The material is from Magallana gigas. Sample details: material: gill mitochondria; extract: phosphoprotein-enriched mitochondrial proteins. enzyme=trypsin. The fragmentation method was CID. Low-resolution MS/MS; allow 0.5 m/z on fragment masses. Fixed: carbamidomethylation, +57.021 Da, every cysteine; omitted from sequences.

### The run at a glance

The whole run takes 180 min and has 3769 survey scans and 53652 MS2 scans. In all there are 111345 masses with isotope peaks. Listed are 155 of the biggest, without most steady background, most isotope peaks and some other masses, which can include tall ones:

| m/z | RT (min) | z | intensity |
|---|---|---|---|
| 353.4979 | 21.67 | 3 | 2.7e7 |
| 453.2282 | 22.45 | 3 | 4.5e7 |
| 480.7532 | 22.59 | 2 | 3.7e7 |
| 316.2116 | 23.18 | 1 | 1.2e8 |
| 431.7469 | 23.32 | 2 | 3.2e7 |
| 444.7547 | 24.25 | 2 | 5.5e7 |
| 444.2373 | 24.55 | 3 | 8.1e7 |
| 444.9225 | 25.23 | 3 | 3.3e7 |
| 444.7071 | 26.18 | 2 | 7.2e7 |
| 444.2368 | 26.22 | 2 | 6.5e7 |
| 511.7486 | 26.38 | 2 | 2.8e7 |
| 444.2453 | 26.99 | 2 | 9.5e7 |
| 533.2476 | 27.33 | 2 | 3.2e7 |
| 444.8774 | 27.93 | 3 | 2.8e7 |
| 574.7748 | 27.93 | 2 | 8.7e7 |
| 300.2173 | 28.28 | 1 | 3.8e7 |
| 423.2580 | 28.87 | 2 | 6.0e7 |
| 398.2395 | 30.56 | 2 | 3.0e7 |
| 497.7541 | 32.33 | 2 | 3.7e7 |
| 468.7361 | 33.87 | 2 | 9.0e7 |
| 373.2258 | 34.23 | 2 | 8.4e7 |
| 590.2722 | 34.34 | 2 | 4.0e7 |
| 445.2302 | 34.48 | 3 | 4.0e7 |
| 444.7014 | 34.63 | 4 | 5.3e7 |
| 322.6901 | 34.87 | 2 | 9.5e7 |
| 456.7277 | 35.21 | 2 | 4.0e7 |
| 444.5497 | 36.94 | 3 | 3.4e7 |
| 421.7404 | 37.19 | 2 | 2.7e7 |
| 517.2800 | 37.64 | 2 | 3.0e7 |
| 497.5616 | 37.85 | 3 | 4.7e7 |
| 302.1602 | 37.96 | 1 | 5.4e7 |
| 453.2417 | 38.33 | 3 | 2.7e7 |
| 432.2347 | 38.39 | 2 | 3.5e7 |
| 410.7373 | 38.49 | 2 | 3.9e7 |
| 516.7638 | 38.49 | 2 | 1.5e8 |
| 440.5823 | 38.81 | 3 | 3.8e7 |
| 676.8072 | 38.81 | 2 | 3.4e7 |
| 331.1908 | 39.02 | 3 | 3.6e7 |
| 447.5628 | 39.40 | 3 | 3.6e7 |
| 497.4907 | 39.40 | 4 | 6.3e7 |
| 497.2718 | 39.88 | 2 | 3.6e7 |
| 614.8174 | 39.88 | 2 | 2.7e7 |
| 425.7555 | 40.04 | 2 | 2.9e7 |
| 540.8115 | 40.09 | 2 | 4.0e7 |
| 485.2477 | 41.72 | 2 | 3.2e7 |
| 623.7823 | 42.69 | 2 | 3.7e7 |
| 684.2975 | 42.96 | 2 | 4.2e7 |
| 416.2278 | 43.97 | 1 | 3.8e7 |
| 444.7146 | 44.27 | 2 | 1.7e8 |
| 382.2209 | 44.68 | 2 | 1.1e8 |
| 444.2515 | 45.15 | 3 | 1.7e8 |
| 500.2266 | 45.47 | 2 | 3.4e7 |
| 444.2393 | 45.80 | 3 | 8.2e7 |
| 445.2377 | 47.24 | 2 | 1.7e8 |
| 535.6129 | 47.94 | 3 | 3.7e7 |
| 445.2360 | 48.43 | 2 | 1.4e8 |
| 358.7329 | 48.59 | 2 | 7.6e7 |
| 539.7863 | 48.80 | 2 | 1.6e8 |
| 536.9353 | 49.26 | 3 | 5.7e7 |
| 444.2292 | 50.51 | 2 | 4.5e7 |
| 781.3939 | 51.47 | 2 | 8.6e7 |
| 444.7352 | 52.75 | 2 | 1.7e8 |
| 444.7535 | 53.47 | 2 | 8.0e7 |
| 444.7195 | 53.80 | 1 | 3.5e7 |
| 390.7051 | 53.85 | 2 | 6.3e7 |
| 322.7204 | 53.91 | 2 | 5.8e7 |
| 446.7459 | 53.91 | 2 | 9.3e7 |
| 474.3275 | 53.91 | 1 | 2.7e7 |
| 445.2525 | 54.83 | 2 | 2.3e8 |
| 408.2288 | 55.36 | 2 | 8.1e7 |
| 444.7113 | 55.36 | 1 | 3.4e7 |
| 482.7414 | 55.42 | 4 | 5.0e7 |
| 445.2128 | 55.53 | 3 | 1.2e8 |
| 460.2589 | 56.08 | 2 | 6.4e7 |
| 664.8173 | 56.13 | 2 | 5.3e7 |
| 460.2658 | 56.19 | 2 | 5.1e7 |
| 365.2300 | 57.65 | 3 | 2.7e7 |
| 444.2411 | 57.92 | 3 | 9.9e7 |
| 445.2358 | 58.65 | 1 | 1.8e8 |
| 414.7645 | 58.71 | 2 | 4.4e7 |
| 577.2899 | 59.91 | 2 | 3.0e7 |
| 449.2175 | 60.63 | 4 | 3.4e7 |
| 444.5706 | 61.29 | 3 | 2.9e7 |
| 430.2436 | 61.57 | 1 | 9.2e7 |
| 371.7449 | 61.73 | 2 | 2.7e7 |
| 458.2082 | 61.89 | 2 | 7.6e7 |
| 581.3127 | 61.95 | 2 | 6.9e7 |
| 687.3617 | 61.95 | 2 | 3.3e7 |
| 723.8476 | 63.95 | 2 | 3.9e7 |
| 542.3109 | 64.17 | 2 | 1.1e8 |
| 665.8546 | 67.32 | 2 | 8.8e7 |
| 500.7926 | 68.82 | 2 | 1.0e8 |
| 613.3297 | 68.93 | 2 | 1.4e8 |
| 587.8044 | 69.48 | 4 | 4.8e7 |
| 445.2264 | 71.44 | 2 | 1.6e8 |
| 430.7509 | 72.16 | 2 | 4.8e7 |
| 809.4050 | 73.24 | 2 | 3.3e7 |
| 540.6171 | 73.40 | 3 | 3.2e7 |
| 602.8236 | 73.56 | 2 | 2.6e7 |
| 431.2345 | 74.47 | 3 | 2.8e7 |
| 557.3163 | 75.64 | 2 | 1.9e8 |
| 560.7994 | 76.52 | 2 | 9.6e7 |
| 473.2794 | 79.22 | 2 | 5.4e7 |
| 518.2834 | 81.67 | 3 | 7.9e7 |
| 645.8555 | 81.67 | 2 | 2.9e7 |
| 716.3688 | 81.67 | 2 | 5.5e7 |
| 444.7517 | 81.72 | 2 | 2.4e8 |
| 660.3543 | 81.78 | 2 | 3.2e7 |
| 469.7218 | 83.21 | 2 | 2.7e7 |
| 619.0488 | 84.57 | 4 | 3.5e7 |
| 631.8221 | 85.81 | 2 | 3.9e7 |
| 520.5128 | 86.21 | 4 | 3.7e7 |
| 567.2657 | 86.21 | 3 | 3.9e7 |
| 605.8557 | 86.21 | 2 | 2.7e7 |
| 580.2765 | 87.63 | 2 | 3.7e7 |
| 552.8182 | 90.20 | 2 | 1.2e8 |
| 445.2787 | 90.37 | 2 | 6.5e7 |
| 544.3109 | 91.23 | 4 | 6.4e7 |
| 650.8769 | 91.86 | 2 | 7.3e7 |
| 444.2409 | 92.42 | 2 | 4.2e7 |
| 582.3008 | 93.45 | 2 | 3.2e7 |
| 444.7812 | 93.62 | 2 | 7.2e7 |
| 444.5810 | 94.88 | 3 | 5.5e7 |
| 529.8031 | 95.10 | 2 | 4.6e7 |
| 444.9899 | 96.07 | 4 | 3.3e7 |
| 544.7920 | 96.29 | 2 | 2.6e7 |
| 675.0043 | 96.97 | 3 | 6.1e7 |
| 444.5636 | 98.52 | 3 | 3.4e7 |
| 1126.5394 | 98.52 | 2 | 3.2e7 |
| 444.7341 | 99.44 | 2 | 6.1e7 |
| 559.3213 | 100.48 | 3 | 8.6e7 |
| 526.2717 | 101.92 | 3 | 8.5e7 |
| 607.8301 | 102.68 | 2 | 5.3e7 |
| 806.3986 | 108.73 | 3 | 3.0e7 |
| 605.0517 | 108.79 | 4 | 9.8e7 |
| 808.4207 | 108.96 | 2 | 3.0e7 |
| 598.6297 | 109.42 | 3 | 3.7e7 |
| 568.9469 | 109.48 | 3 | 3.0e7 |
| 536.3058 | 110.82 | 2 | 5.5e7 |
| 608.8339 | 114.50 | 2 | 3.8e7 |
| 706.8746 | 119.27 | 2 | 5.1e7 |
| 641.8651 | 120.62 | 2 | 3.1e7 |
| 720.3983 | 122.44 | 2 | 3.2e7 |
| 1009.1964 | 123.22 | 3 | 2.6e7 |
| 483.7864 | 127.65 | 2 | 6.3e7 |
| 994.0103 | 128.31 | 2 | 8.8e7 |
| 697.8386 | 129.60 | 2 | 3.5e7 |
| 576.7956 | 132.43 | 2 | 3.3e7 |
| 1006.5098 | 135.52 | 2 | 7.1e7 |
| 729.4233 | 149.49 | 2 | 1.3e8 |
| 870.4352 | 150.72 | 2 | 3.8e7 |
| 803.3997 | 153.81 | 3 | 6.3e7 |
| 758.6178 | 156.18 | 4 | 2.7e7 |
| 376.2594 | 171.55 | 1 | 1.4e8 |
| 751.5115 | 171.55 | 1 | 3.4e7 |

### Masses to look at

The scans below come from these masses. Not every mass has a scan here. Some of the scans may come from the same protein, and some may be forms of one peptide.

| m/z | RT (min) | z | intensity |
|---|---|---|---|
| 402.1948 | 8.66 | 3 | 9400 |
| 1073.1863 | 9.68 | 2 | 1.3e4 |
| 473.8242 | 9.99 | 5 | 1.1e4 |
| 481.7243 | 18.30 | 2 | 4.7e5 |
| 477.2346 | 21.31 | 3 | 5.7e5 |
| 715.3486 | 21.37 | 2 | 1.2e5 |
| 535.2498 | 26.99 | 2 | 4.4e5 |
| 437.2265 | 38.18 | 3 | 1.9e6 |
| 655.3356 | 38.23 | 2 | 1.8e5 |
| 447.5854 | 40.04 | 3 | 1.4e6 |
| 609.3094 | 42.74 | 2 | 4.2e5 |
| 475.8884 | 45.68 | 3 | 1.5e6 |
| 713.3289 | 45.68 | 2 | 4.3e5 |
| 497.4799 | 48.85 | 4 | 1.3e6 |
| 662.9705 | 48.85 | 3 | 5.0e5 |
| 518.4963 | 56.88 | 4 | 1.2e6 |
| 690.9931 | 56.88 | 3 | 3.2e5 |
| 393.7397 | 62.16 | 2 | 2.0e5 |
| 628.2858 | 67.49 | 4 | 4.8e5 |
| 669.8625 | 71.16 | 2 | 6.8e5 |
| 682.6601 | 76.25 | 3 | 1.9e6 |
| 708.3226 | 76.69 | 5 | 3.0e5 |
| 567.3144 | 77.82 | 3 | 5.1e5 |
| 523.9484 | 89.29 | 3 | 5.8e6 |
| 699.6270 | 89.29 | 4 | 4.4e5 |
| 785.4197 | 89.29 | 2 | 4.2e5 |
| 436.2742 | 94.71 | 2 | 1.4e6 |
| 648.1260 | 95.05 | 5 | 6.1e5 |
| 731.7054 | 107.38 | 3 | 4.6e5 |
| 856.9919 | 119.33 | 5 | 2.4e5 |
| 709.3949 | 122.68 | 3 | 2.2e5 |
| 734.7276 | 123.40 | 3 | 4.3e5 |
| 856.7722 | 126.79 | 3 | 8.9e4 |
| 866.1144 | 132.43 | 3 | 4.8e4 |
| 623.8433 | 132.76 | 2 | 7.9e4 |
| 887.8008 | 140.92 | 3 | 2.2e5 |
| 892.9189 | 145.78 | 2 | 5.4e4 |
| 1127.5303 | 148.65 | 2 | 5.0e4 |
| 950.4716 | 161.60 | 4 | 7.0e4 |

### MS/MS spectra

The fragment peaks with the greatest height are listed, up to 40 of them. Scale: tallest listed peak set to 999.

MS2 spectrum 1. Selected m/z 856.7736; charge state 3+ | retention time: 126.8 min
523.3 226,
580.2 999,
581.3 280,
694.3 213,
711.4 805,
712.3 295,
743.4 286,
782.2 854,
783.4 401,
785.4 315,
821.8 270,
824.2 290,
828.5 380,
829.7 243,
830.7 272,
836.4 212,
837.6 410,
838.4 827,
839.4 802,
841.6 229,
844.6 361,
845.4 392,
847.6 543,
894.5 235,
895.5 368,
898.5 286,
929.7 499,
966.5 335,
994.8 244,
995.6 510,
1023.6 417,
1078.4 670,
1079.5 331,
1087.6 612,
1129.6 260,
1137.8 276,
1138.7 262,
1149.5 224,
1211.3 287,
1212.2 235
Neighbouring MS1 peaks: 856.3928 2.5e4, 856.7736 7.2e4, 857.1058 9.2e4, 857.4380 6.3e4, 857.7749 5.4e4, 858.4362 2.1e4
Candidate: LSAAKPLTDNEDIAYALAMGQTFK (prob. 0.99)
Protein: a variant or close relative of Uncharacterized protein (A0A8W8HQ94, Magallana gigas)
Fragment matches:
  523.3 y4
  580.2 y5
  581.3 y5+i
  694.3 y6-17
  711.4 y6
  712.3 y6+i
  782.2 y7
  783.4 y7+i
  836.4 y15(2+)
  837.6 b16(2+)
  895.5 y8
  929.7 b18(2+)
  966.5 y9
  994.8 b19(2+)
  1023.6 b20(2+)
  1087.6 b21(2+)
  1129.6 y10
  1149.5 y21(2+)

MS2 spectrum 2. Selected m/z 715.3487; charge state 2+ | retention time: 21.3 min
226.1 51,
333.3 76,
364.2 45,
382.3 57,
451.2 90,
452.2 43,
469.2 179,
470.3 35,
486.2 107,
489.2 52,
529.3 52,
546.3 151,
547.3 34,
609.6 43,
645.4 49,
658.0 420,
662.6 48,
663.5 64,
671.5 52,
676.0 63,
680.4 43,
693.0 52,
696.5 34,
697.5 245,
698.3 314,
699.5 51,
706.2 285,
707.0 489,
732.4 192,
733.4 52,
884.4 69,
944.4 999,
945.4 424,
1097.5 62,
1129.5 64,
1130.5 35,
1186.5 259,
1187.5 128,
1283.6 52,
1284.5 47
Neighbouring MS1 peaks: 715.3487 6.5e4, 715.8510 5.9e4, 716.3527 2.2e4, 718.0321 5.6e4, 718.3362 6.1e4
Candidate: DKGGQPDSVGGVGEK (prob. 0.99)
Protein: Uncharacterized protein (A0A8W8HQ94, Magallana gigas)
Fragment matches:
  226.1 b2-18
  333.3 y3
  469.2 b5-17
  470.3 b5-17+i
  486.2 b5
  489.2 y5
  529.3 y6-17
  546.3 y6
  547.3 y6+i
  645.4 y7
  658.0 y14(2+)
  698.3 b7
  699.5 b7+i
  706.2 precursor-18(2+)
  732.4 y8
  733.4 y8+i
  884.4 b9
  944.4 y10
  945.4 y10+i
  1097.5 b12
  1129.5 y12
  1130.5 y12+i
  1186.5 y13
  1187.5 y13+i
  1283.6 b14
  1284.5 b14+i

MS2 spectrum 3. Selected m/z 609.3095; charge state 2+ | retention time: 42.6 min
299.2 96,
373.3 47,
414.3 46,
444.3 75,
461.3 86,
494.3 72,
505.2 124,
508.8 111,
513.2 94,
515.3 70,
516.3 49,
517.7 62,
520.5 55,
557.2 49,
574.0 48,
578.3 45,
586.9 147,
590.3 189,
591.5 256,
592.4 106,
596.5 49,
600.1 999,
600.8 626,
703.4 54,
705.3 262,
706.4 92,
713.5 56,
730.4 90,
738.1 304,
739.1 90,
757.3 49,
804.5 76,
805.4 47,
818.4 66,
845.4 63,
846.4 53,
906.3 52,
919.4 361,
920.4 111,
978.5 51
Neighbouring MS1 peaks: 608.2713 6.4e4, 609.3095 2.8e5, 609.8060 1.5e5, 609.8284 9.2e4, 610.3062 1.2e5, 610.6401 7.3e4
Candidate: VGEQVSLSENR (prob. 0.90)
Protein: Heat shock 70 kDa protein 12A (CGI_10024620, K1S3Z3, Magallana gigas)
Fragment matches:
  414.3 b4
  505.2 y4
  513.2 b5
  600.1 precursor-18(2+)
  705.3 y6
  706.4 y6+i
  713.5 b7
  804.5 y7
  805.4 y7+i

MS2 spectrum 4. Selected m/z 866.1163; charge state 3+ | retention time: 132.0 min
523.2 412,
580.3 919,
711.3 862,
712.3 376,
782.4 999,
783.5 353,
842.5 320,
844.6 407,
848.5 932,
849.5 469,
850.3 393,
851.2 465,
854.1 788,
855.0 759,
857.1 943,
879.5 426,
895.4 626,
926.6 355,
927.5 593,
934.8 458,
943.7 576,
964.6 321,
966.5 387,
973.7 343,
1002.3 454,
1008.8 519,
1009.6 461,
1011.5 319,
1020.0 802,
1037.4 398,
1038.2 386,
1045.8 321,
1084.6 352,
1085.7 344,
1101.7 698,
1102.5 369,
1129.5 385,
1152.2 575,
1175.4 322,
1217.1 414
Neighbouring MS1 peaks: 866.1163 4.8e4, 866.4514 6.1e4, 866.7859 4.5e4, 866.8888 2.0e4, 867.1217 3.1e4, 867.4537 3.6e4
Candidate: LSAVKPLTDNEDIAYALAMGQTFK (prob. 0.90)
Protein: Uncharacterized protein (A0A8W8HQ94, Magallana gigas)
Fragment matches:
  523.2 y4
  580.3 y5
  711.3 y6
  712.3 y6+i
  782.4 y7
  783.5 y7+i
  895.4 y8
  943.7 b18(2+)
  966.5 y9
  1037.4 b20(2+)
  1101.7 b21(2+)
  1129.5 y10
  1152.2 b22(2+)

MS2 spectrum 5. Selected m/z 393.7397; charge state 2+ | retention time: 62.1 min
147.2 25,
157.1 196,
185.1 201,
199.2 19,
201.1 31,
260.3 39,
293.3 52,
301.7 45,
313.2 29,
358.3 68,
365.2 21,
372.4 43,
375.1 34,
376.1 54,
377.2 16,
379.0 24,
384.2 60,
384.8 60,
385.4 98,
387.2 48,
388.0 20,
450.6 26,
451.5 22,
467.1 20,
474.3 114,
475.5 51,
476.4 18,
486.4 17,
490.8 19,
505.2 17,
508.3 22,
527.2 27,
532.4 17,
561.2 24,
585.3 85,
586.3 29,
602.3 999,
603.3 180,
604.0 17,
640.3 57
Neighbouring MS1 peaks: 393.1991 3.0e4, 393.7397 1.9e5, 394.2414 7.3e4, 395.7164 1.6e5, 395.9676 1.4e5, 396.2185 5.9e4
Candidate: ALQDVLK (prob. 0.98)
Protein: Uncharacterized protein (A0A8W8NHU1, Magallana gigas)
Fragment matches:
  147.2 y1
  157.1 a2
  185.1 b2
  260.3 y2
  301.7 y5(2+)
  313.2 b3
  358.3 y6(2+)
  384.8 precursor-18(2+)
  474.3 y4
  527.2 b5
  585.3 y5-17
  586.3 y5-17+i
  602.3 y5
  603.3 y5+i
  640.3 b6

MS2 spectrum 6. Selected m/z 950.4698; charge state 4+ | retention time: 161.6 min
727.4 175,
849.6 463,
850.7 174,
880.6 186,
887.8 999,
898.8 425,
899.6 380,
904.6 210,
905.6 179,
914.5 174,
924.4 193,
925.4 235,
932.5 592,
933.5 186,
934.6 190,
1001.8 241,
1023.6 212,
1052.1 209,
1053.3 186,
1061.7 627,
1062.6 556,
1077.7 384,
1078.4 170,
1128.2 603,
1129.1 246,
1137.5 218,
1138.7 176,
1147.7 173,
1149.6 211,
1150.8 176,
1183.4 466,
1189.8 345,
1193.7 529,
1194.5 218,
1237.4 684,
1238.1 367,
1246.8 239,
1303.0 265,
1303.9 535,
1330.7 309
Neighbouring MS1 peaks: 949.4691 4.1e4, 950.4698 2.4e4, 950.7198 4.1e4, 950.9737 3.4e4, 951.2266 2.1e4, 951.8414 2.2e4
Candidate: MTPINAVGLELWSMTDEIVFDNFLVTDDKGVAEK via the M+1 peak (prob. 0.70); or MTPINAVGLELWSMTDEIVFDN(deam)FLVTDDKGVAEK (prob. 0.05)
Either deamidation, or the instrument picked a heavier isotope.
Protein: Calnexin (A0A8W8LDE3, Magallana gigas), if the peptide is right
Fragment matches, taking the likeliest candidate:
  727.4 b7
  849.6 y15(2+)
  880.6 b16(2+) or b9-17
  1001.8 b18(2+)
  1061.7 y10
  1077.7 y19(2+)
  1128.2 y20(2+)
  1193.7 y21(2+)
  1237.4 y22(2+)
  1303.9 b23-18(2+)

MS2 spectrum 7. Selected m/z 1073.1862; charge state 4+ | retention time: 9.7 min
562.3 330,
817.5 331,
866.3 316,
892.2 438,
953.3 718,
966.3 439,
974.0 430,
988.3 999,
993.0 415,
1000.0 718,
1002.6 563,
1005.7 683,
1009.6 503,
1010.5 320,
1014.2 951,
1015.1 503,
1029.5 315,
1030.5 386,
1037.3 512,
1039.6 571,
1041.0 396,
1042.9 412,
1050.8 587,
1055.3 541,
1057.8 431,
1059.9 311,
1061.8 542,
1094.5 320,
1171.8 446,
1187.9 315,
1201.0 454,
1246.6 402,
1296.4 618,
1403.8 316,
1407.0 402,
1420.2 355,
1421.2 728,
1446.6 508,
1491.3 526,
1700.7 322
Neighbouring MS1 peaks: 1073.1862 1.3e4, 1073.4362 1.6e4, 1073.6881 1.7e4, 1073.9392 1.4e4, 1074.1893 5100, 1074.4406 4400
Candidate: unassigned

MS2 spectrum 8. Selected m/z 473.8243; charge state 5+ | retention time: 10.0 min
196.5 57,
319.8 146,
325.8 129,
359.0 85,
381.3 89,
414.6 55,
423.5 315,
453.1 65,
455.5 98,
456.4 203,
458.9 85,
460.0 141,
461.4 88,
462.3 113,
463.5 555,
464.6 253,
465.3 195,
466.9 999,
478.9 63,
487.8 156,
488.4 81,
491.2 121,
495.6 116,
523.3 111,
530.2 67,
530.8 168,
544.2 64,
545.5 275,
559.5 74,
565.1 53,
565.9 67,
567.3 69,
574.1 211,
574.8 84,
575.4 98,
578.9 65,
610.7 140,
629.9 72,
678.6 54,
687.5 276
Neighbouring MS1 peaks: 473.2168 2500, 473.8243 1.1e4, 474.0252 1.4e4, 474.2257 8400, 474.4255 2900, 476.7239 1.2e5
Candidate: not identified

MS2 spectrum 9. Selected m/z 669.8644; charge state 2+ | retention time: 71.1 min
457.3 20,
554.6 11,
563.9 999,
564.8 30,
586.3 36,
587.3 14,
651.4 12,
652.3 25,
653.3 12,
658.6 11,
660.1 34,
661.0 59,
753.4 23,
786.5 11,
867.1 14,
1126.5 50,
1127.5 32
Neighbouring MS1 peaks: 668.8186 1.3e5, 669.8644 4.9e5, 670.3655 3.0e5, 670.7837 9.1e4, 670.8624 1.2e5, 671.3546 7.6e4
Candidate: LVPDQSLPNDLK (prob. 0.90)
Protein: Small ribosomal subunit protein mS26 (A0A8W8IL67, Magallana gigas)
Fragment matches:
  563.9 y10(2+)
  586.3 y5
  587.3 y5+i
  661.0 precursor-18(2+)
  753.4 b7
  1126.5 y10
  1127.5 y10+i

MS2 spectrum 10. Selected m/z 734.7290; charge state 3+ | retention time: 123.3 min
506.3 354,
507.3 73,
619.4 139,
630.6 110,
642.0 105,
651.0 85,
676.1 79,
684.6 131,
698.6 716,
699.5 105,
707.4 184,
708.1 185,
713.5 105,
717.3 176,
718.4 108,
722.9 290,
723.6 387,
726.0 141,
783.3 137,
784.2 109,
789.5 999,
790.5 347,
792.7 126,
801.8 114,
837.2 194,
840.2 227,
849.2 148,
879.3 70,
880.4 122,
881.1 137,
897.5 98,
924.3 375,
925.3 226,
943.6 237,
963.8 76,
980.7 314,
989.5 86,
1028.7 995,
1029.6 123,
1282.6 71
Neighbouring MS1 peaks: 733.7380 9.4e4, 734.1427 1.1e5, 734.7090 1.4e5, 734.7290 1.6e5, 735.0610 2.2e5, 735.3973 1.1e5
Candidate: ELLSSAENVKDNIGLIPFDK (prob. 0.99)
Protein: AIG1-type G domain-containing protein (A0A8W8NYC4, Magallana gigas)
Fragment matches:
  506.3 y4
  507.3 y4+i
  619.4 y5
  630.6 y11(2+)
  642.0 b12-18(2+)
  651.0 b12(2+)
  698.6 b13-18(2+)
  707.4 b13(2+)
  789.5 y7
  790.5 y7+i
  792.7 b15(2+) or y14-18(2+)
  801.8 y14(2+)
  837.2 y15(2+)
  840.2 b16-18(2+)
  849.2 b16(2+)
  880.4 y16(2+)
  897.5 b17(2+)
  924.3 y17(2+)
  943.6 b9
  980.7 y18(2+)
  1028.7 b19(2+)
  1282.6 b12-18

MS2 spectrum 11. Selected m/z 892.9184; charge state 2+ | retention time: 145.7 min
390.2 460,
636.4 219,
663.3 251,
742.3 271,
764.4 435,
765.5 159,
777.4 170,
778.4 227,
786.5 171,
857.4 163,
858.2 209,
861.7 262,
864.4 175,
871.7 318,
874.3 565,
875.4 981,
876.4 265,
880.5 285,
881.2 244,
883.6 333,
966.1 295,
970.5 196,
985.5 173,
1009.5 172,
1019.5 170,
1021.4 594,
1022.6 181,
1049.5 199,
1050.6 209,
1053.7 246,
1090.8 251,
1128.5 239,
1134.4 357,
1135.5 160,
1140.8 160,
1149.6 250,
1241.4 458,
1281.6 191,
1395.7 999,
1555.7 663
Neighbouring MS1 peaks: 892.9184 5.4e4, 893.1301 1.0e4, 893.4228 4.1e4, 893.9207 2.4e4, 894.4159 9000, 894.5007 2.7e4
Candidate: FQDLFLEQQFVCPN (prob. 0.99)
Protein: Uncharacterized protein (A0A8W8HQ94, Magallana gigas)
Fragment matches:
  390.2 y3
  636.4 y5
  764.4 y6 or b6
  875.4 y7-17 or b7-18
  883.6 precursor-18(2+)
  1021.4 y8
  1134.4 y9
  1135.5 y9+i
  1149.6 b9
  1281.6 y10
  1395.7 b11
  1555.7 b12

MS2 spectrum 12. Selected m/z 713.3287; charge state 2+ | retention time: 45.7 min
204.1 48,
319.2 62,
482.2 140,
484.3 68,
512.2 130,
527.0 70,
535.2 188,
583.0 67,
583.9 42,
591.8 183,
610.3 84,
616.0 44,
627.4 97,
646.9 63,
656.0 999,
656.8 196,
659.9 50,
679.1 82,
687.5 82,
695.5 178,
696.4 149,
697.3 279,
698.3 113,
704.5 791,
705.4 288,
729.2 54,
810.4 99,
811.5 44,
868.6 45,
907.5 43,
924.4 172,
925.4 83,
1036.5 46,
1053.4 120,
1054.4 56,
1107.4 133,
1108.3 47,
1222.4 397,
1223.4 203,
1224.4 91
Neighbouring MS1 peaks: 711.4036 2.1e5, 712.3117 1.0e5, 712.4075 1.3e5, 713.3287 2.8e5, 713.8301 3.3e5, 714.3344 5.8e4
Candidate: DGAEENLSKYDGK (prob. 0.99)
Protein: Calnexin (A0A8W8LDE3, Magallana gigas)
Fragment matches:
  204.1 y2
  319.2 y3
  482.2 y4
  484.3 b5-18
  591.8 y10(2+)
  610.3 y5
  627.4 y11(2+)
  646.9 y12-18(2+)
  656.0 y12(2+)
  697.3 y6
  698.3 y6+i
  704.5 precursor-18(2+)
  729.2 b7
  810.4 y7
  811.5 y7+i
  907.5 y8-17
  924.4 y8
  925.4 y8+i
  1036.5 y9-17
  1053.4 y9
  1054.4 y9+i
  1107.4 b10
  1108.3 b10+i
  1222.4 b11
  1223.4 b11+i

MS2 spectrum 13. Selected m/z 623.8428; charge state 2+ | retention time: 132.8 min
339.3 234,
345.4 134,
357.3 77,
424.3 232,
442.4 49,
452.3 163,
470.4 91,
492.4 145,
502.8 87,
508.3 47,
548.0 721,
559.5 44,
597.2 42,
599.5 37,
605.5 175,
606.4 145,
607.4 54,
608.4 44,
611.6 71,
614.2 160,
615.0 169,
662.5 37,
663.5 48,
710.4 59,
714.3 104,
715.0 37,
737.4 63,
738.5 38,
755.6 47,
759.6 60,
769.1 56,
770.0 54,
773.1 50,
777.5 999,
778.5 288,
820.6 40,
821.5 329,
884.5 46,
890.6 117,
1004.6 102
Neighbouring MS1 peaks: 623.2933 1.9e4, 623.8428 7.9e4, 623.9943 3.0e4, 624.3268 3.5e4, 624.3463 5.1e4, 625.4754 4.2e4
Candidate: ELNIDGLFGLR (prob. 0.99)
Protein: Uncharacterized protein (A0A8W8HQ94, Magallana gigas)
Fragment matches:
  339.3 b3-18
  345.4 y3
  357.3 b3
  442.4 a4
  452.3 b4-18
  470.4 b4
  492.4 y4
  502.8 y9(2+)
  559.5 y10(2+)
  605.5 y5
  615.0 precursor-18(2+)
  662.5 y6
  737.4 b7-18
  755.6 b7
  759.6 y7-18
  777.5 y7
  778.5 y7+i
  884.5 b8-18
  890.6 y8
  1004.6 y9

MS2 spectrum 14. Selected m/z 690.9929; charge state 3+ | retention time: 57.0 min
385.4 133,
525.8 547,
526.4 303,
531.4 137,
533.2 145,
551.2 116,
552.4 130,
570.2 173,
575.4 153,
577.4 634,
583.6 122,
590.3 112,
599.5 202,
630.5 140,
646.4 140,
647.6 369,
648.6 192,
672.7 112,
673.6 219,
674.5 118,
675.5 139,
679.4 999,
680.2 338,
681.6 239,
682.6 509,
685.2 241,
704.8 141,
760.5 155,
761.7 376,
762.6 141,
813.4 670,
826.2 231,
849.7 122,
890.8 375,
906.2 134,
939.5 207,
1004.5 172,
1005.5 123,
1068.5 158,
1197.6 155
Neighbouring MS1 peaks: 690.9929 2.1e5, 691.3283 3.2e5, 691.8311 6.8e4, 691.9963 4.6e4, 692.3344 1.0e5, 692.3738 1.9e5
Candidate: QYEEIDKDFEQDKANAK (prob. 0.99)
Protein: Uncharacterized protein (CGI_10023100, K1QTG2, Magallana gigas)
Fragment matches:
  525.8 y9(2+)
  531.4 y5
  533.2 b4-17
  551.2 y14(3+) or b13-18(3+)
  583.6 y10(2+)
  646.4 y6
  647.6 y11(2+)
  685.2 precursor-18(3+)
  761.7 y13(2+)
  826.2 y14(2+) or b13-18(2+)
  890.8 y15(2+)

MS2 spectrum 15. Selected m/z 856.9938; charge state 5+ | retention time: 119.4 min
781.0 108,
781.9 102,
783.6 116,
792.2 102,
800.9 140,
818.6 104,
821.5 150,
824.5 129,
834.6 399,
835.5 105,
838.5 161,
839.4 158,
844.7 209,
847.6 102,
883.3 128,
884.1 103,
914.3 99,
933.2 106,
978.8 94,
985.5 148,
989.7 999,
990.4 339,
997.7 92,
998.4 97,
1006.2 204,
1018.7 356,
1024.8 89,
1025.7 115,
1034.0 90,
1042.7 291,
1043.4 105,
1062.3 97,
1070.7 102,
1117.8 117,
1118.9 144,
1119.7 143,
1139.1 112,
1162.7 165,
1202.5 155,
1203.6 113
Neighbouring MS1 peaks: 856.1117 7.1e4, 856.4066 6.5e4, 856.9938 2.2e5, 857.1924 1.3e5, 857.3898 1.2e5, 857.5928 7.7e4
Candidate: IPDPDAEKPEDWDENEPEKIVDSEATKPDGWLEDENK via the M+1 peak (prob. 0.80)
Protein: Calnexin (A0A8W8LDE3, Magallana gigas), if the peptide is right
Fragment matches:
  933.2 y7
  989.7 b17(2+)
  990.4 y8
  1202.5 y10
  1203.6 y10+i

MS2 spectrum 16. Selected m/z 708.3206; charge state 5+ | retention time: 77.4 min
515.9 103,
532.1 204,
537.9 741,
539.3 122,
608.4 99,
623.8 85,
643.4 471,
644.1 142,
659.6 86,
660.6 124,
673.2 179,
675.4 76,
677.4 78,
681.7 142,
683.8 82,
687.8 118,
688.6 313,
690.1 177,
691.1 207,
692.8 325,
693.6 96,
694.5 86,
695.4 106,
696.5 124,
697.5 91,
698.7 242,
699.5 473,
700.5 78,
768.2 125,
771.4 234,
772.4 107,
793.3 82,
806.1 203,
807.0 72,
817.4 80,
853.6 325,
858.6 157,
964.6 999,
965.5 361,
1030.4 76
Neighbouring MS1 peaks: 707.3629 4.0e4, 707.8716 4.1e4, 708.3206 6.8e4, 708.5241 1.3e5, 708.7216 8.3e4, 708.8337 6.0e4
Candidate: KPEDWDEKEKIPDPDAEKPEDWDENEPEK (prob. 0.90)
Protein: Calnexin (A0A8W8LDE3, Magallana gigas)
Fragment matches:
  643.4 b10(2+) or y16(3+)
  771.4 b6
  772.4 b6+i
  793.3 b20(3+)
  806.1 b13(2+)
  858.6 y14(2+)
  964.6 y16(2+)

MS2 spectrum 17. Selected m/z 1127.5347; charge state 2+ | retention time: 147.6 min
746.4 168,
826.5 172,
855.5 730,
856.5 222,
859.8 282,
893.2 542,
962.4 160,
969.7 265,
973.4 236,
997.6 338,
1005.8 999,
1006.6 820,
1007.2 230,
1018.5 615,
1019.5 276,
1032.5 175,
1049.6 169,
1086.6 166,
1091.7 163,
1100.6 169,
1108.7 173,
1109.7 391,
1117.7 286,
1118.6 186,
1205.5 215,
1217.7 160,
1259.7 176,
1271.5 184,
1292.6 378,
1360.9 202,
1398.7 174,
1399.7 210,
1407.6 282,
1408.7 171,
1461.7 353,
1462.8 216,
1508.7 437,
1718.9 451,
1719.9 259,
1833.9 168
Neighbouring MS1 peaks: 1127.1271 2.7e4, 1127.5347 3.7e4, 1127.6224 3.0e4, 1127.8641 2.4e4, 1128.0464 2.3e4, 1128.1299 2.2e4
Candidate: FICDPLTDSSLSDLDTIVDK (prob. 0.90)
Protein: Prominin-1-A (A0A8W8IY87, Magallana gigas)
Fragment matches:
  746.4 b6
  962.4 b8
  997.6 y18(2+)
  1049.6 b9
  1100.6 y10-18
  1205.5 y11
  1292.6 y12
  1407.6 y13
  1408.7 y13+i
  1508.7 y14
  1718.9 y16
  1719.9 y16+i
  1833.9 y17

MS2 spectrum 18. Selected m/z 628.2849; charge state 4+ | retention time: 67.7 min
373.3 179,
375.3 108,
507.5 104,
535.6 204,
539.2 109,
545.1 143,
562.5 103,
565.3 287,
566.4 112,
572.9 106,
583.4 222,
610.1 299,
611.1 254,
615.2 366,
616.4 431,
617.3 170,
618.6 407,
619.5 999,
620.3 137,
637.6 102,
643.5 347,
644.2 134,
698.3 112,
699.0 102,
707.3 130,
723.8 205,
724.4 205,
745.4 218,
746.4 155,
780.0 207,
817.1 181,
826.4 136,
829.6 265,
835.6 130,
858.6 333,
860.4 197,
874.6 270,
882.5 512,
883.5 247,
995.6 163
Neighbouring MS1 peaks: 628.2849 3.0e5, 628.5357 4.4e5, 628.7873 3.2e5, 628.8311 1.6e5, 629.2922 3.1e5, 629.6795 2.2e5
Candidate: EKIPDPDAEKPEDWDENEPEK (prob. 0.90)
Protein: Calnexin (A0A8W8LDE3, Magallana gigas)
Fragment matches:
  373.3 y3
  562.5 b10(2+)
  565.3 b5-18
  583.4 b5
  616.4 y5
  617.3 y5+i
  643.5 y16(3+)
  745.4 y6
  817.1 b14-18(2+)
  858.6 y14(2+)
  860.4 y7
  874.6 b15-18(2+)
  995.6 b9

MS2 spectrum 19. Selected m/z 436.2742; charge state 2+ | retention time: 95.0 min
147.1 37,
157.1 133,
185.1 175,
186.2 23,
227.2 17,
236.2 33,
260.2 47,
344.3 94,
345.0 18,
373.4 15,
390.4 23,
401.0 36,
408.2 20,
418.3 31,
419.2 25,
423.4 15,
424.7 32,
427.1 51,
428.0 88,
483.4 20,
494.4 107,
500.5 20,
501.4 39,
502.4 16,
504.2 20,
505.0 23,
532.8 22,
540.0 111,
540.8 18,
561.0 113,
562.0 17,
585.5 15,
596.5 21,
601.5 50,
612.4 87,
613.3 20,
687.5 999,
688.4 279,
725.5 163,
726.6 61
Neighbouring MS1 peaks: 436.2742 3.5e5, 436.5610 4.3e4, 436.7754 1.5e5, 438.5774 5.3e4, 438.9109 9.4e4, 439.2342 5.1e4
Candidate: AIWQLIK (prob. 0.99)
Protein: Small ribosomal subunit protein mS26 (A0A8W8IL67, Magallana gigas)
Fragment matches:
  147.1 y1
  157.1 a2
  185.1 b2
  260.2 y2
  344.3 y5(2+)
  373.4 y3
  401.0 y6(2+)
  483.4 y4-18
  501.4 y4
  502.4 y4+i
  612.4 b5
  613.3 b5+i
  687.5 y5
  688.4 y5+i
  725.5 b6
  726.6 b6+i

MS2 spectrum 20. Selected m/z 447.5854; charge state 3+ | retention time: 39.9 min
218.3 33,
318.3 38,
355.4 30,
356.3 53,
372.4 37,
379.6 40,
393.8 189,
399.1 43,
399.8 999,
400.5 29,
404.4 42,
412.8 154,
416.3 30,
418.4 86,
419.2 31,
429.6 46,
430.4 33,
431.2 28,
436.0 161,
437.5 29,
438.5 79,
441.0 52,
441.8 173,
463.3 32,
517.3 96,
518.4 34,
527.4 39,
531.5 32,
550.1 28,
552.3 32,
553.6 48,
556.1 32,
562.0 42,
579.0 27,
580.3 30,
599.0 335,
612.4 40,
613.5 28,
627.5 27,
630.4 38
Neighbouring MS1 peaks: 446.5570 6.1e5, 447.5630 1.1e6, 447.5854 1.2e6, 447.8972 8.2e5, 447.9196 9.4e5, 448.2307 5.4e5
Candidate: SGPIKPETLAEAK (prob. 0.99)
Protein: Calnexin (A0A8W8LDE3, Magallana gigas)
Fragment matches:
  218.3 y2
  393.8 y11-18(3+)
  399.8 y11(3+)
  412.8 y12-18(3+)
  418.4 y4
  419.2 y4+i
  441.8 precursor-18(3+)
  580.3 b6
  599.0 y11(2+)

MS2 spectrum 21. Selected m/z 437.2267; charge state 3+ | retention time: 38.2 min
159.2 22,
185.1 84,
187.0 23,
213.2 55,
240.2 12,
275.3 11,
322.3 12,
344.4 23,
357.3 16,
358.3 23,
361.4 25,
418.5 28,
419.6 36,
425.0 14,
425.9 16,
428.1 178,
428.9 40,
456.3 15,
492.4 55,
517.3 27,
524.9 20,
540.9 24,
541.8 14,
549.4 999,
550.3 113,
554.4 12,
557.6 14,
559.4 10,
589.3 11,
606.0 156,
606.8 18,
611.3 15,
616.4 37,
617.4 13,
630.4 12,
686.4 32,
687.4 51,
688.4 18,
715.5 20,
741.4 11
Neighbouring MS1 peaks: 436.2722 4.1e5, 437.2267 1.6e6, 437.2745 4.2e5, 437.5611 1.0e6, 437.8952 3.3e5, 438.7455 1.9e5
Candidate: VINFDESTEKK (prob. 0.99)
Protein: Small ribosomal subunit protein mS26 (A0A8W8IL67, Magallana gigas)
Fragment matches:
  185.1 a2
  213.2 b2
  361.4 y6(2+)
  492.4 y8(2+)
  549.4 y9(2+)
  606.0 y10(2+)

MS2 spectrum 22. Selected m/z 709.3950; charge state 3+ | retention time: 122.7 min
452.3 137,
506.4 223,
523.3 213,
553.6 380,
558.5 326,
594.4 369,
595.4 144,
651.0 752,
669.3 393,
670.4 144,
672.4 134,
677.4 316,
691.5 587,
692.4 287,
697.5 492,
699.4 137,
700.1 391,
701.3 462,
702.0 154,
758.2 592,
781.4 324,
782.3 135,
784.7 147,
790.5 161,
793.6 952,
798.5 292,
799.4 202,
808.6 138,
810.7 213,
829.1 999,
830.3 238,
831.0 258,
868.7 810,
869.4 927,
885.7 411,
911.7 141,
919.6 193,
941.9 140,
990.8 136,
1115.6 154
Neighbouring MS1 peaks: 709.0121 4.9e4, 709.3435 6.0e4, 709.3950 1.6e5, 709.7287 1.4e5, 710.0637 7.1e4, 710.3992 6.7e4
Candidate: E(me)NVLAALTGKPVELSSNELK (prob. 0.85)
Protein: Uncharacterized protein (A0A8W8KKI2, Magallana gigas)
Fragment matches:
  452.3 b4-18
  506.4 b10(2+)
  523.3 b5-18
  558.5 y10(2+)
  651.0 y12(2+)
  669.3 b13(2+)
  677.4 y6
  701.3 y13(2+)
  758.2 y14(2+)
  784.7 y15-18(2+)
  790.5 y7
  793.6 y15(2+)
  798.5 a8
  829.1 y16(2+)
  869.4 b17(2+)
  885.7 y17(2+)
  919.6 y8
  990.8 b19(2+)
  1115.6 y10

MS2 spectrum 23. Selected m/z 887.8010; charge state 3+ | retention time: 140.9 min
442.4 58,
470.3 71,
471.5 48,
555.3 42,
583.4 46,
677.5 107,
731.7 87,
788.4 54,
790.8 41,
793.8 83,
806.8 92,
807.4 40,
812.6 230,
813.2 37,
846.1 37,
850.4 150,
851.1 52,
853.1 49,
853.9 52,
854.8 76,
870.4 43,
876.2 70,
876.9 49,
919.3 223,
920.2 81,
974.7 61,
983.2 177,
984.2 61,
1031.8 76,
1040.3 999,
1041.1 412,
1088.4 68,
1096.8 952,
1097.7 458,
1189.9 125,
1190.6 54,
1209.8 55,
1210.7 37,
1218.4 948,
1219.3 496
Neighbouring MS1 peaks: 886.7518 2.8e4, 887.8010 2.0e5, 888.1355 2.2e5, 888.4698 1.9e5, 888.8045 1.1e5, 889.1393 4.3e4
Candidate: LLGWLNQEQLISEQFSEETLKR (prob. 0.90)
Protein: Small ribosomal subunit protein mS26 (A0A8W8IL67, Magallana gigas)
Fragment matches:
  470.3 b4
  555.3 a5
  583.4 b5
  677.5 y11(2+)
  731.7 y18(3+)
  793.8 y19(3+)
  806.8 y20-18(3+) or y20-17(3+)
  807.4 b7-18
  812.6 y20(3+)
  850.4 y21(3+)
  854.8 y14(2+)
  919.3 y15(2+)
  983.2 y16(2+)
  1040.3 y17(2+)
  1096.8 y18(2+)
  1189.9 y19(2+)
  1218.4 y20(2+)

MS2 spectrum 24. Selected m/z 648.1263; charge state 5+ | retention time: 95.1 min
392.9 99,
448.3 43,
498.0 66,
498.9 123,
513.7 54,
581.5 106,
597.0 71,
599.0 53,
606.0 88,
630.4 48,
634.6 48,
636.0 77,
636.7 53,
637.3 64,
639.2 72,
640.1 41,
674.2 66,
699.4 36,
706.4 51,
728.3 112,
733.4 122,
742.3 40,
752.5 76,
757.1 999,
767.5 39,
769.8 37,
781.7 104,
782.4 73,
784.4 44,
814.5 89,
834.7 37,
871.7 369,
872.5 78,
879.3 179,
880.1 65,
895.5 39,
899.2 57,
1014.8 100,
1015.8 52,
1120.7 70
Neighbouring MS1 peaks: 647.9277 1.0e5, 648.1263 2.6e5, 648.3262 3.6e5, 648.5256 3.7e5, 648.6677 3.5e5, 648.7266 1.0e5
Candidate: IVDSEATKPDGWLEDENKLVPDPDAEKPK via the M+1 peak (prob. 0.60)
Protein: Calnexin (A0A8W8LDE3, Magallana gigas), if the peptide is right
Fragment matches:
  392.9 y7(2+)
  498.9 y9(2+)
  767.5 y7-17
  781.7 y14-18(2+)
  784.4 y7
  1014.8 b18(2+)
  1120.7 b20(2+)

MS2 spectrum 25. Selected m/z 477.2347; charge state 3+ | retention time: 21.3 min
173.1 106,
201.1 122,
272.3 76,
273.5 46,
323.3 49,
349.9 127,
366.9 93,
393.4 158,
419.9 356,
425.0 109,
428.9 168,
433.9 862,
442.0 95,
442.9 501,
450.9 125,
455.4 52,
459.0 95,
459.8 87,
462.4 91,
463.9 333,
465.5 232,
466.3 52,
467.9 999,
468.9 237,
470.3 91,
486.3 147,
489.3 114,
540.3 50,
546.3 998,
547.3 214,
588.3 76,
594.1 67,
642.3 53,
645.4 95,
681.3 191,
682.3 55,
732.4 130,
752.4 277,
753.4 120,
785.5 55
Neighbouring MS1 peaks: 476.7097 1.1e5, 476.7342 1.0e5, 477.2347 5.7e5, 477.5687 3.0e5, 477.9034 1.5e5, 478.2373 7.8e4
Same neutral mass as scan 2, in a different charge state and at about the same time. Recurring here: scan 2's b5, y5, y6, y7 and y8.
Candidate: DKGGQPDSVGGVGEK (prob. 0.99)
Protein: Uncharacterized protein (A0A8W8HQ94, Magallana gigas)
Fragment matches:
  323.3 y7(2+)
  349.9 b7(2+)
  366.9 y8(2+)
  393.4 b8(2+)
  433.9 b9-18(2+)
  442.9 b9(2+)
  462.4 b10-18(2+)
  463.9 y10-18(2+)
  486.3 b5
  489.3 y5
  540.3 b12-18(2+)
  546.3 y6
  547.3 y6+i
  594.1 y13(2+)
  642.3 b14(2+)
  645.4 y7
  681.3 b7-17
  682.3 b7-17+i
  732.4 y8
  785.5 b8

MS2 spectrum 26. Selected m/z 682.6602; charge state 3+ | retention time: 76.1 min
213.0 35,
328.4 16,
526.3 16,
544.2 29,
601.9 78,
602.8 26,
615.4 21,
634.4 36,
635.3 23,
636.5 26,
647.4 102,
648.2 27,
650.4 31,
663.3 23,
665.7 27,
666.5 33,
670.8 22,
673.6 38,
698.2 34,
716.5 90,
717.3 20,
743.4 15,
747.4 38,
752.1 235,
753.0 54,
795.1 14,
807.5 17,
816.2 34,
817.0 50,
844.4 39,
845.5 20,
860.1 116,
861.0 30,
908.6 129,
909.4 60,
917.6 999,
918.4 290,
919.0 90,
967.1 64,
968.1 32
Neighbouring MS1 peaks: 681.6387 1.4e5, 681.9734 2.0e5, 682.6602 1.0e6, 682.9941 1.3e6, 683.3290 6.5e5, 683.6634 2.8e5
Candidate: IVDSEATKPDGWLEDENK (prob. 0.99)
Protein: Calnexin (A0A8W8LDE3, Magallana gigas)
Fragment matches:
  213.0 b2
  544.2 b5
  601.9 y10(2+)
  615.4 b6
  634.4 y5
  650.4 b12(2+)
  716.5 y12(2+) or b7
  747.4 y6
  752.1 y13(2+)
  844.4 b8
  845.5 b8+i
  860.1 y15(2+)
  908.6 y16-18(2+)
  917.6 y16(2+)
  967.1 y17(2+)

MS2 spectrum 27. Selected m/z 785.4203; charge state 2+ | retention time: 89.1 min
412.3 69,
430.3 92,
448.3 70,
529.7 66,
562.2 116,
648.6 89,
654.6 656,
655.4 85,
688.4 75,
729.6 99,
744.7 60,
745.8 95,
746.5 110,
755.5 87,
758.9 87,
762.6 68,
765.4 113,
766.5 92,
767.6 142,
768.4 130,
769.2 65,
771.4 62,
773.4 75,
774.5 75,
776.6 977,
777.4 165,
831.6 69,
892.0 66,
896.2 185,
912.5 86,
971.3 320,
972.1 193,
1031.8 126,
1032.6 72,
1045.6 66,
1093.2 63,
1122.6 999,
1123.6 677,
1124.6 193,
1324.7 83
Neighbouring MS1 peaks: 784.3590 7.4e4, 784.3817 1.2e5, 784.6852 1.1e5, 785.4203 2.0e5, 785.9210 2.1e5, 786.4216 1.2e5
Candidate: FDGKPLFVQYEVK (prob. 0.99)
Protein: Calnexin (A0A8W8LDE3, Magallana gigas)
Fragment matches:
  430.3 b4-18
  448.3 b4
  562.2 y9(2+)
  654.6 y11(2+)
  765.4 y6
  776.6 precursor-18(2+)
  912.5 y7
  1122.6 y9
  1123.6 y9+i
  1324.7 b11

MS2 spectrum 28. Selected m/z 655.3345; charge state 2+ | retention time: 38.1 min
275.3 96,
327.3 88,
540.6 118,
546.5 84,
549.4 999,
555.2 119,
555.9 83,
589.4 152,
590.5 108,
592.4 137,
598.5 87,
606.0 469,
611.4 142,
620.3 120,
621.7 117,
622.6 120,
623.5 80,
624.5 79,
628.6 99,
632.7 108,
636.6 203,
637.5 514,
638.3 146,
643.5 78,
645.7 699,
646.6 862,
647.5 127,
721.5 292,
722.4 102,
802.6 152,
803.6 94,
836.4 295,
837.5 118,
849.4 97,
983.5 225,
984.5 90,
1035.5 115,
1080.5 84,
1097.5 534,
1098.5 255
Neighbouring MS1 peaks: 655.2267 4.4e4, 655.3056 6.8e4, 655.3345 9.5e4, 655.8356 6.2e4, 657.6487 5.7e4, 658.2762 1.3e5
Candidate: VINFDESTEKK (prob. 0.99)
Protein: Small ribosomal subunit protein mS26 (A0A8W8IL67, Magallana gigas)
Fragment matches:
  275.3 y2
  327.3 b3
  549.4 y9(2+)
  589.4 b5
  592.4 y5
  606.0 y10(2+)
  646.6 precursor-18(2+)
  721.5 y6
  722.4 y6+i
  836.4 y7
  837.5 y7+i
  983.5 y8
  984.5 y8+i
  1035.5 b9
  1080.5 y9-17
  1097.5 y9
  1098.5 y9+i

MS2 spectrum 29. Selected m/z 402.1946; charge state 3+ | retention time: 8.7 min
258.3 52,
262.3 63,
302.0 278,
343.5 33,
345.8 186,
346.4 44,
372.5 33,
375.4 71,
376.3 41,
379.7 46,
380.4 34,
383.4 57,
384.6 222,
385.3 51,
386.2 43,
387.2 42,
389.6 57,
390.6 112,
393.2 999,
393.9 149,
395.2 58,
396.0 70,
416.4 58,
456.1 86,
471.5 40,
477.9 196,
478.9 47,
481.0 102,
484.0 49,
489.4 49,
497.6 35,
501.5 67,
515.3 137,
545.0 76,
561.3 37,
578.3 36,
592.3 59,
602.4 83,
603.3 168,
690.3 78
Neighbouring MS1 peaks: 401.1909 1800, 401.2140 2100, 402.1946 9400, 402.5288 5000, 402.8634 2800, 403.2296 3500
Candidate: KTDAVSPDDEK (prob. 0.90)
Protein: Calnexin (A0A8W8LDE3, Magallana gigas)
Fragment matches:
  302.0 b6(2+) or y5(2+)
  345.8 y6(2+)
  395.2 y7(2+)
  416.4 b4
  515.3 b5
  602.4 b6
  603.3 y5
  690.3 y6

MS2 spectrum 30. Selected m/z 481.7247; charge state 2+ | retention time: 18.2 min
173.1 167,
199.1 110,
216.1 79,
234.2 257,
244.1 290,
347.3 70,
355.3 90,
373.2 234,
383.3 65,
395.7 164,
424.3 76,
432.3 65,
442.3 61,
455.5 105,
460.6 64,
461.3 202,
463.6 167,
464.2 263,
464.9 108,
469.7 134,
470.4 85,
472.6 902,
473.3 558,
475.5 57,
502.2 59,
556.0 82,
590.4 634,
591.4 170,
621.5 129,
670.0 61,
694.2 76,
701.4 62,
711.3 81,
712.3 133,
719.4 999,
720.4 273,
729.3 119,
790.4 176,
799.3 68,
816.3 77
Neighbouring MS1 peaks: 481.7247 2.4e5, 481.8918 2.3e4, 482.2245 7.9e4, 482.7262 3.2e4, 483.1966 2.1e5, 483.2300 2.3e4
Relative to scan 12, this peptide measures about 463.21 Da lighter. The peaks in common include that scan's b7. Moved by the same mass, divided by the ion's charge: that scan's y6 to 234.2 (y2 here), y7 to 347.3 (y3 here), y8 to 461.3 (y4 here), y9 to 590.4 (y5 here), y11(2+) to 395.7 (y7(2+) here).
Candidate: DGAEENLSK (prob. 0.99)
Protein: Calnexin (A0A8W8LDE3, Magallana gigas)
Fragment matches:
  173.1 b2
  234.2 y2
  244.1 b3
  347.3 y3
  373.2 b4
  395.7 y7(2+)
  424.3 y8(2+)
  461.3 y4
  472.6 precursor-18(2+)
  502.2 b5
  590.4 y5
  591.4 y5+i
  711.3 b7-18
  712.3 b7-17
  719.4 y6
  720.4 y6+i
  729.3 b7
  790.4 y7
  799.3 b8-17
  816.3 b8

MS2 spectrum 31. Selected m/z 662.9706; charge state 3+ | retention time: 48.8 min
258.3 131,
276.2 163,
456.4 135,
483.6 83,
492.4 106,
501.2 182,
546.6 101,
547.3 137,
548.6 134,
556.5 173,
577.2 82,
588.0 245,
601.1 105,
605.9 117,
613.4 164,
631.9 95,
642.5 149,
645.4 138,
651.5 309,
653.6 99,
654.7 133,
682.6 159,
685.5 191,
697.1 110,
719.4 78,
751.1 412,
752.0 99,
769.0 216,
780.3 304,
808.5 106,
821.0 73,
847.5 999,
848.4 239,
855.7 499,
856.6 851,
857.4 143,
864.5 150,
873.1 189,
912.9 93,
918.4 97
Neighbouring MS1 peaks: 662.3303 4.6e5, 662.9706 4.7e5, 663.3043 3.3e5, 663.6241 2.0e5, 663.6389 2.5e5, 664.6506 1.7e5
Candidate: EIEDPNDKKPEDWDEK (prob. 0.99)
Protein: Calnexin (A0A8W8LDE3, Magallana gigas)
Fragment matches:
  276.2 y2
  501.2 y12(3+)
  577.2 y4
  588.0 y9(2+)
  645.4 y10(2+)
  751.1 y12(2+)
  808.5 y13(2+)
  847.5 b14-18(2+)
  856.6 b14(2+)
  873.1 y14(2+)
  918.4 y7

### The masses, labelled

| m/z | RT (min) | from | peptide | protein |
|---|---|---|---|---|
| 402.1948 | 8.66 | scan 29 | KTDAVSPDDEK | Calnexin (A0A8W8LDE3) |
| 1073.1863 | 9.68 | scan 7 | not assigned | - |
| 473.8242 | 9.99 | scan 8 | not assigned | - |
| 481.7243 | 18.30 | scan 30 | DGAEENLSK | Calnexin (A0A8W8LDE3) |
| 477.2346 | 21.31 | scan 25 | DKGGQPDSVGGVGEK | Uncharacterized protein (A0A8W8HQ94) |
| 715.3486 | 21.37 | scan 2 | DKGGQPDSVGGVGEK | Uncharacterized protein (A0A8W8HQ94) |
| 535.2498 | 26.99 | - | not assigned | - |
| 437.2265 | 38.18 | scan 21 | VINFDESTEKK | Small ribosomal subunit protein mS26 (A0A8W8IL67) |
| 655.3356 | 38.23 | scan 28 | VINFDESTEKK | Small ribosomal subunit protein mS26 (A0A8W8IL67) |
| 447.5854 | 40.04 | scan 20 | SGPIKPETLAEAK | Calnexin (A0A8W8LDE3) |
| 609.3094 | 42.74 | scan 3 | VGEQVSLSENR | Heat shock 70 kDa protein 12A (K1S3Z3) |
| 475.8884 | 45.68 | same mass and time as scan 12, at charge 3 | DGAEENLSKYDGK | Calnexin (A0A8W8LDE3) |
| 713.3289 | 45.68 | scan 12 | DGAEENLSKYDGK | Calnexin (A0A8W8LDE3) |
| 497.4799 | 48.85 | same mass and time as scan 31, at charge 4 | EIEDPNDKKPEDWDEK | Calnexin (A0A8W8LDE3) |
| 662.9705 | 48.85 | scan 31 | EIEDPNDKKPEDWDEK | Calnexin (A0A8W8LDE3) |
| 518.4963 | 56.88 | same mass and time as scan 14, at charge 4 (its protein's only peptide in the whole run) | QYEEIDKDFEQDKANAK | Uncharacterized protein (K1QTG2) (rests on one peptide) |
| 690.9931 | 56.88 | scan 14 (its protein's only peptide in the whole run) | QYEEIDKDFEQDKANAK | Uncharacterized protein (K1QTG2) (rests on one peptide) |
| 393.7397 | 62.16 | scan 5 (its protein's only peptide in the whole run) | ALQDVLK | Uncharacterized protein (A0A8W8NHU1) (rests on one peptide) |
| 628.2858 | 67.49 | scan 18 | EKIPDPDAEKPEDWDENEPEK | Calnexin (A0A8W8LDE3) |
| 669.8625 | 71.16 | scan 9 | LVPDQSLPNDLK | Small ribosomal subunit protein mS26 (A0A8W8IL67) |
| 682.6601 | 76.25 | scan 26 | IVDSEATKPDGWLEDENK | Calnexin (A0A8W8LDE3) |
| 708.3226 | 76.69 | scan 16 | KPEDWDEKEKIPDPDAEKPEDWDENEPEK | Calnexin (A0A8W8LDE3) |
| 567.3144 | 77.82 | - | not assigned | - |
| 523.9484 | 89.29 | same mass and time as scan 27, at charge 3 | FDGKPLFVQYEVK | Calnexin (A0A8W8LDE3) |
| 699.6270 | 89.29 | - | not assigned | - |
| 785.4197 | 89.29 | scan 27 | FDGKPLFVQYEVK | Calnexin (A0A8W8LDE3) |
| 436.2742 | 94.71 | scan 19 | AIWQLIK | Small ribosomal subunit protein mS26 (A0A8W8IL67) |
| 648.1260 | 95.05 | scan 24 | IVDSEATKPDGWLEDENKLVPDPDAEKPK via the M+1 peak (uncertain) | Calnexin (A0A8W8LDE3), if the peptide is right |
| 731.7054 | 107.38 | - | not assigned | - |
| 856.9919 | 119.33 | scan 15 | IPDPDAEKPEDWDENEPEKIVDSEATKPDGWLEDENK via the M+1 peak (uncertain) | Calnexin (A0A8W8LDE3), if the peptide is right |
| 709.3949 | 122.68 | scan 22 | E(me)NVLAALTGKPVELSSNELK | Uncharacterized protein (A0A8W8KKI2) |
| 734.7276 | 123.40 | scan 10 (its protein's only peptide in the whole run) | ELLSSAENVKDNIGLIPFDK | AIG1-type G domain-containing protein (A0A8W8NYC4) (rests on one peptide) |
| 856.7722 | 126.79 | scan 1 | LSAAKPLTDNEDIAYALAMGQTFK | a variant or close relative of Uncharacterized protein (A0A8W8HQ94) |
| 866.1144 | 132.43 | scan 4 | LSAVKPLTDNEDIAYALAMGQTFK | Uncharacterized protein (A0A8W8HQ94) |
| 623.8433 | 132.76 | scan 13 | ELNIDGLFGLR | Uncharacterized protein (A0A8W8HQ94) |
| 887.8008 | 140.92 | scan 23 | LLGWLNQEQLISEQFSEETLKR | Small ribosomal subunit protein mS26 (A0A8W8IL67) |
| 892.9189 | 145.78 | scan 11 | FQDLFLEQQFVCPN | Uncharacterized protein (A0A8W8HQ94) |
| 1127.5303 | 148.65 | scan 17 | FICDPLTDSSLSDLDTIVDK | Prominin-1-A (A0A8W8IY87) |
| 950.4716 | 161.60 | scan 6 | MTPINAVGLELWSMTDEIVFDNFLVTDDKGVAEK via the M+1 peak (uncertain) | Calnexin (A0A8W8LDE3), if the peptide is right |

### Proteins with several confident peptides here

- Scans 1, 2, 4, 11, 13 and 25: 5 peptides of Uncharacterized protein (A0A8W8HQ94, Magallana gigas) or of its close relatives.
- Scans 9, 19, 21, 23 and 28: 4 peptides of Small ribosomal subunit protein mS26 (A0A8W8IL67, Magallana gigas). These scans cover residues 75-93, 139-160 and 200-210 of its 212 residues.
- Scans 12, 16, 18, 20, 26, 27, 29, 30 and 31: 9 peptides of Calnexin (A0A8W8LDE3, Magallana gigas). These scans cover residues 80-92, 130-142, 264-318 and 498-521 of its 591 residues. Scans 6, 15 and 24 may belong here too.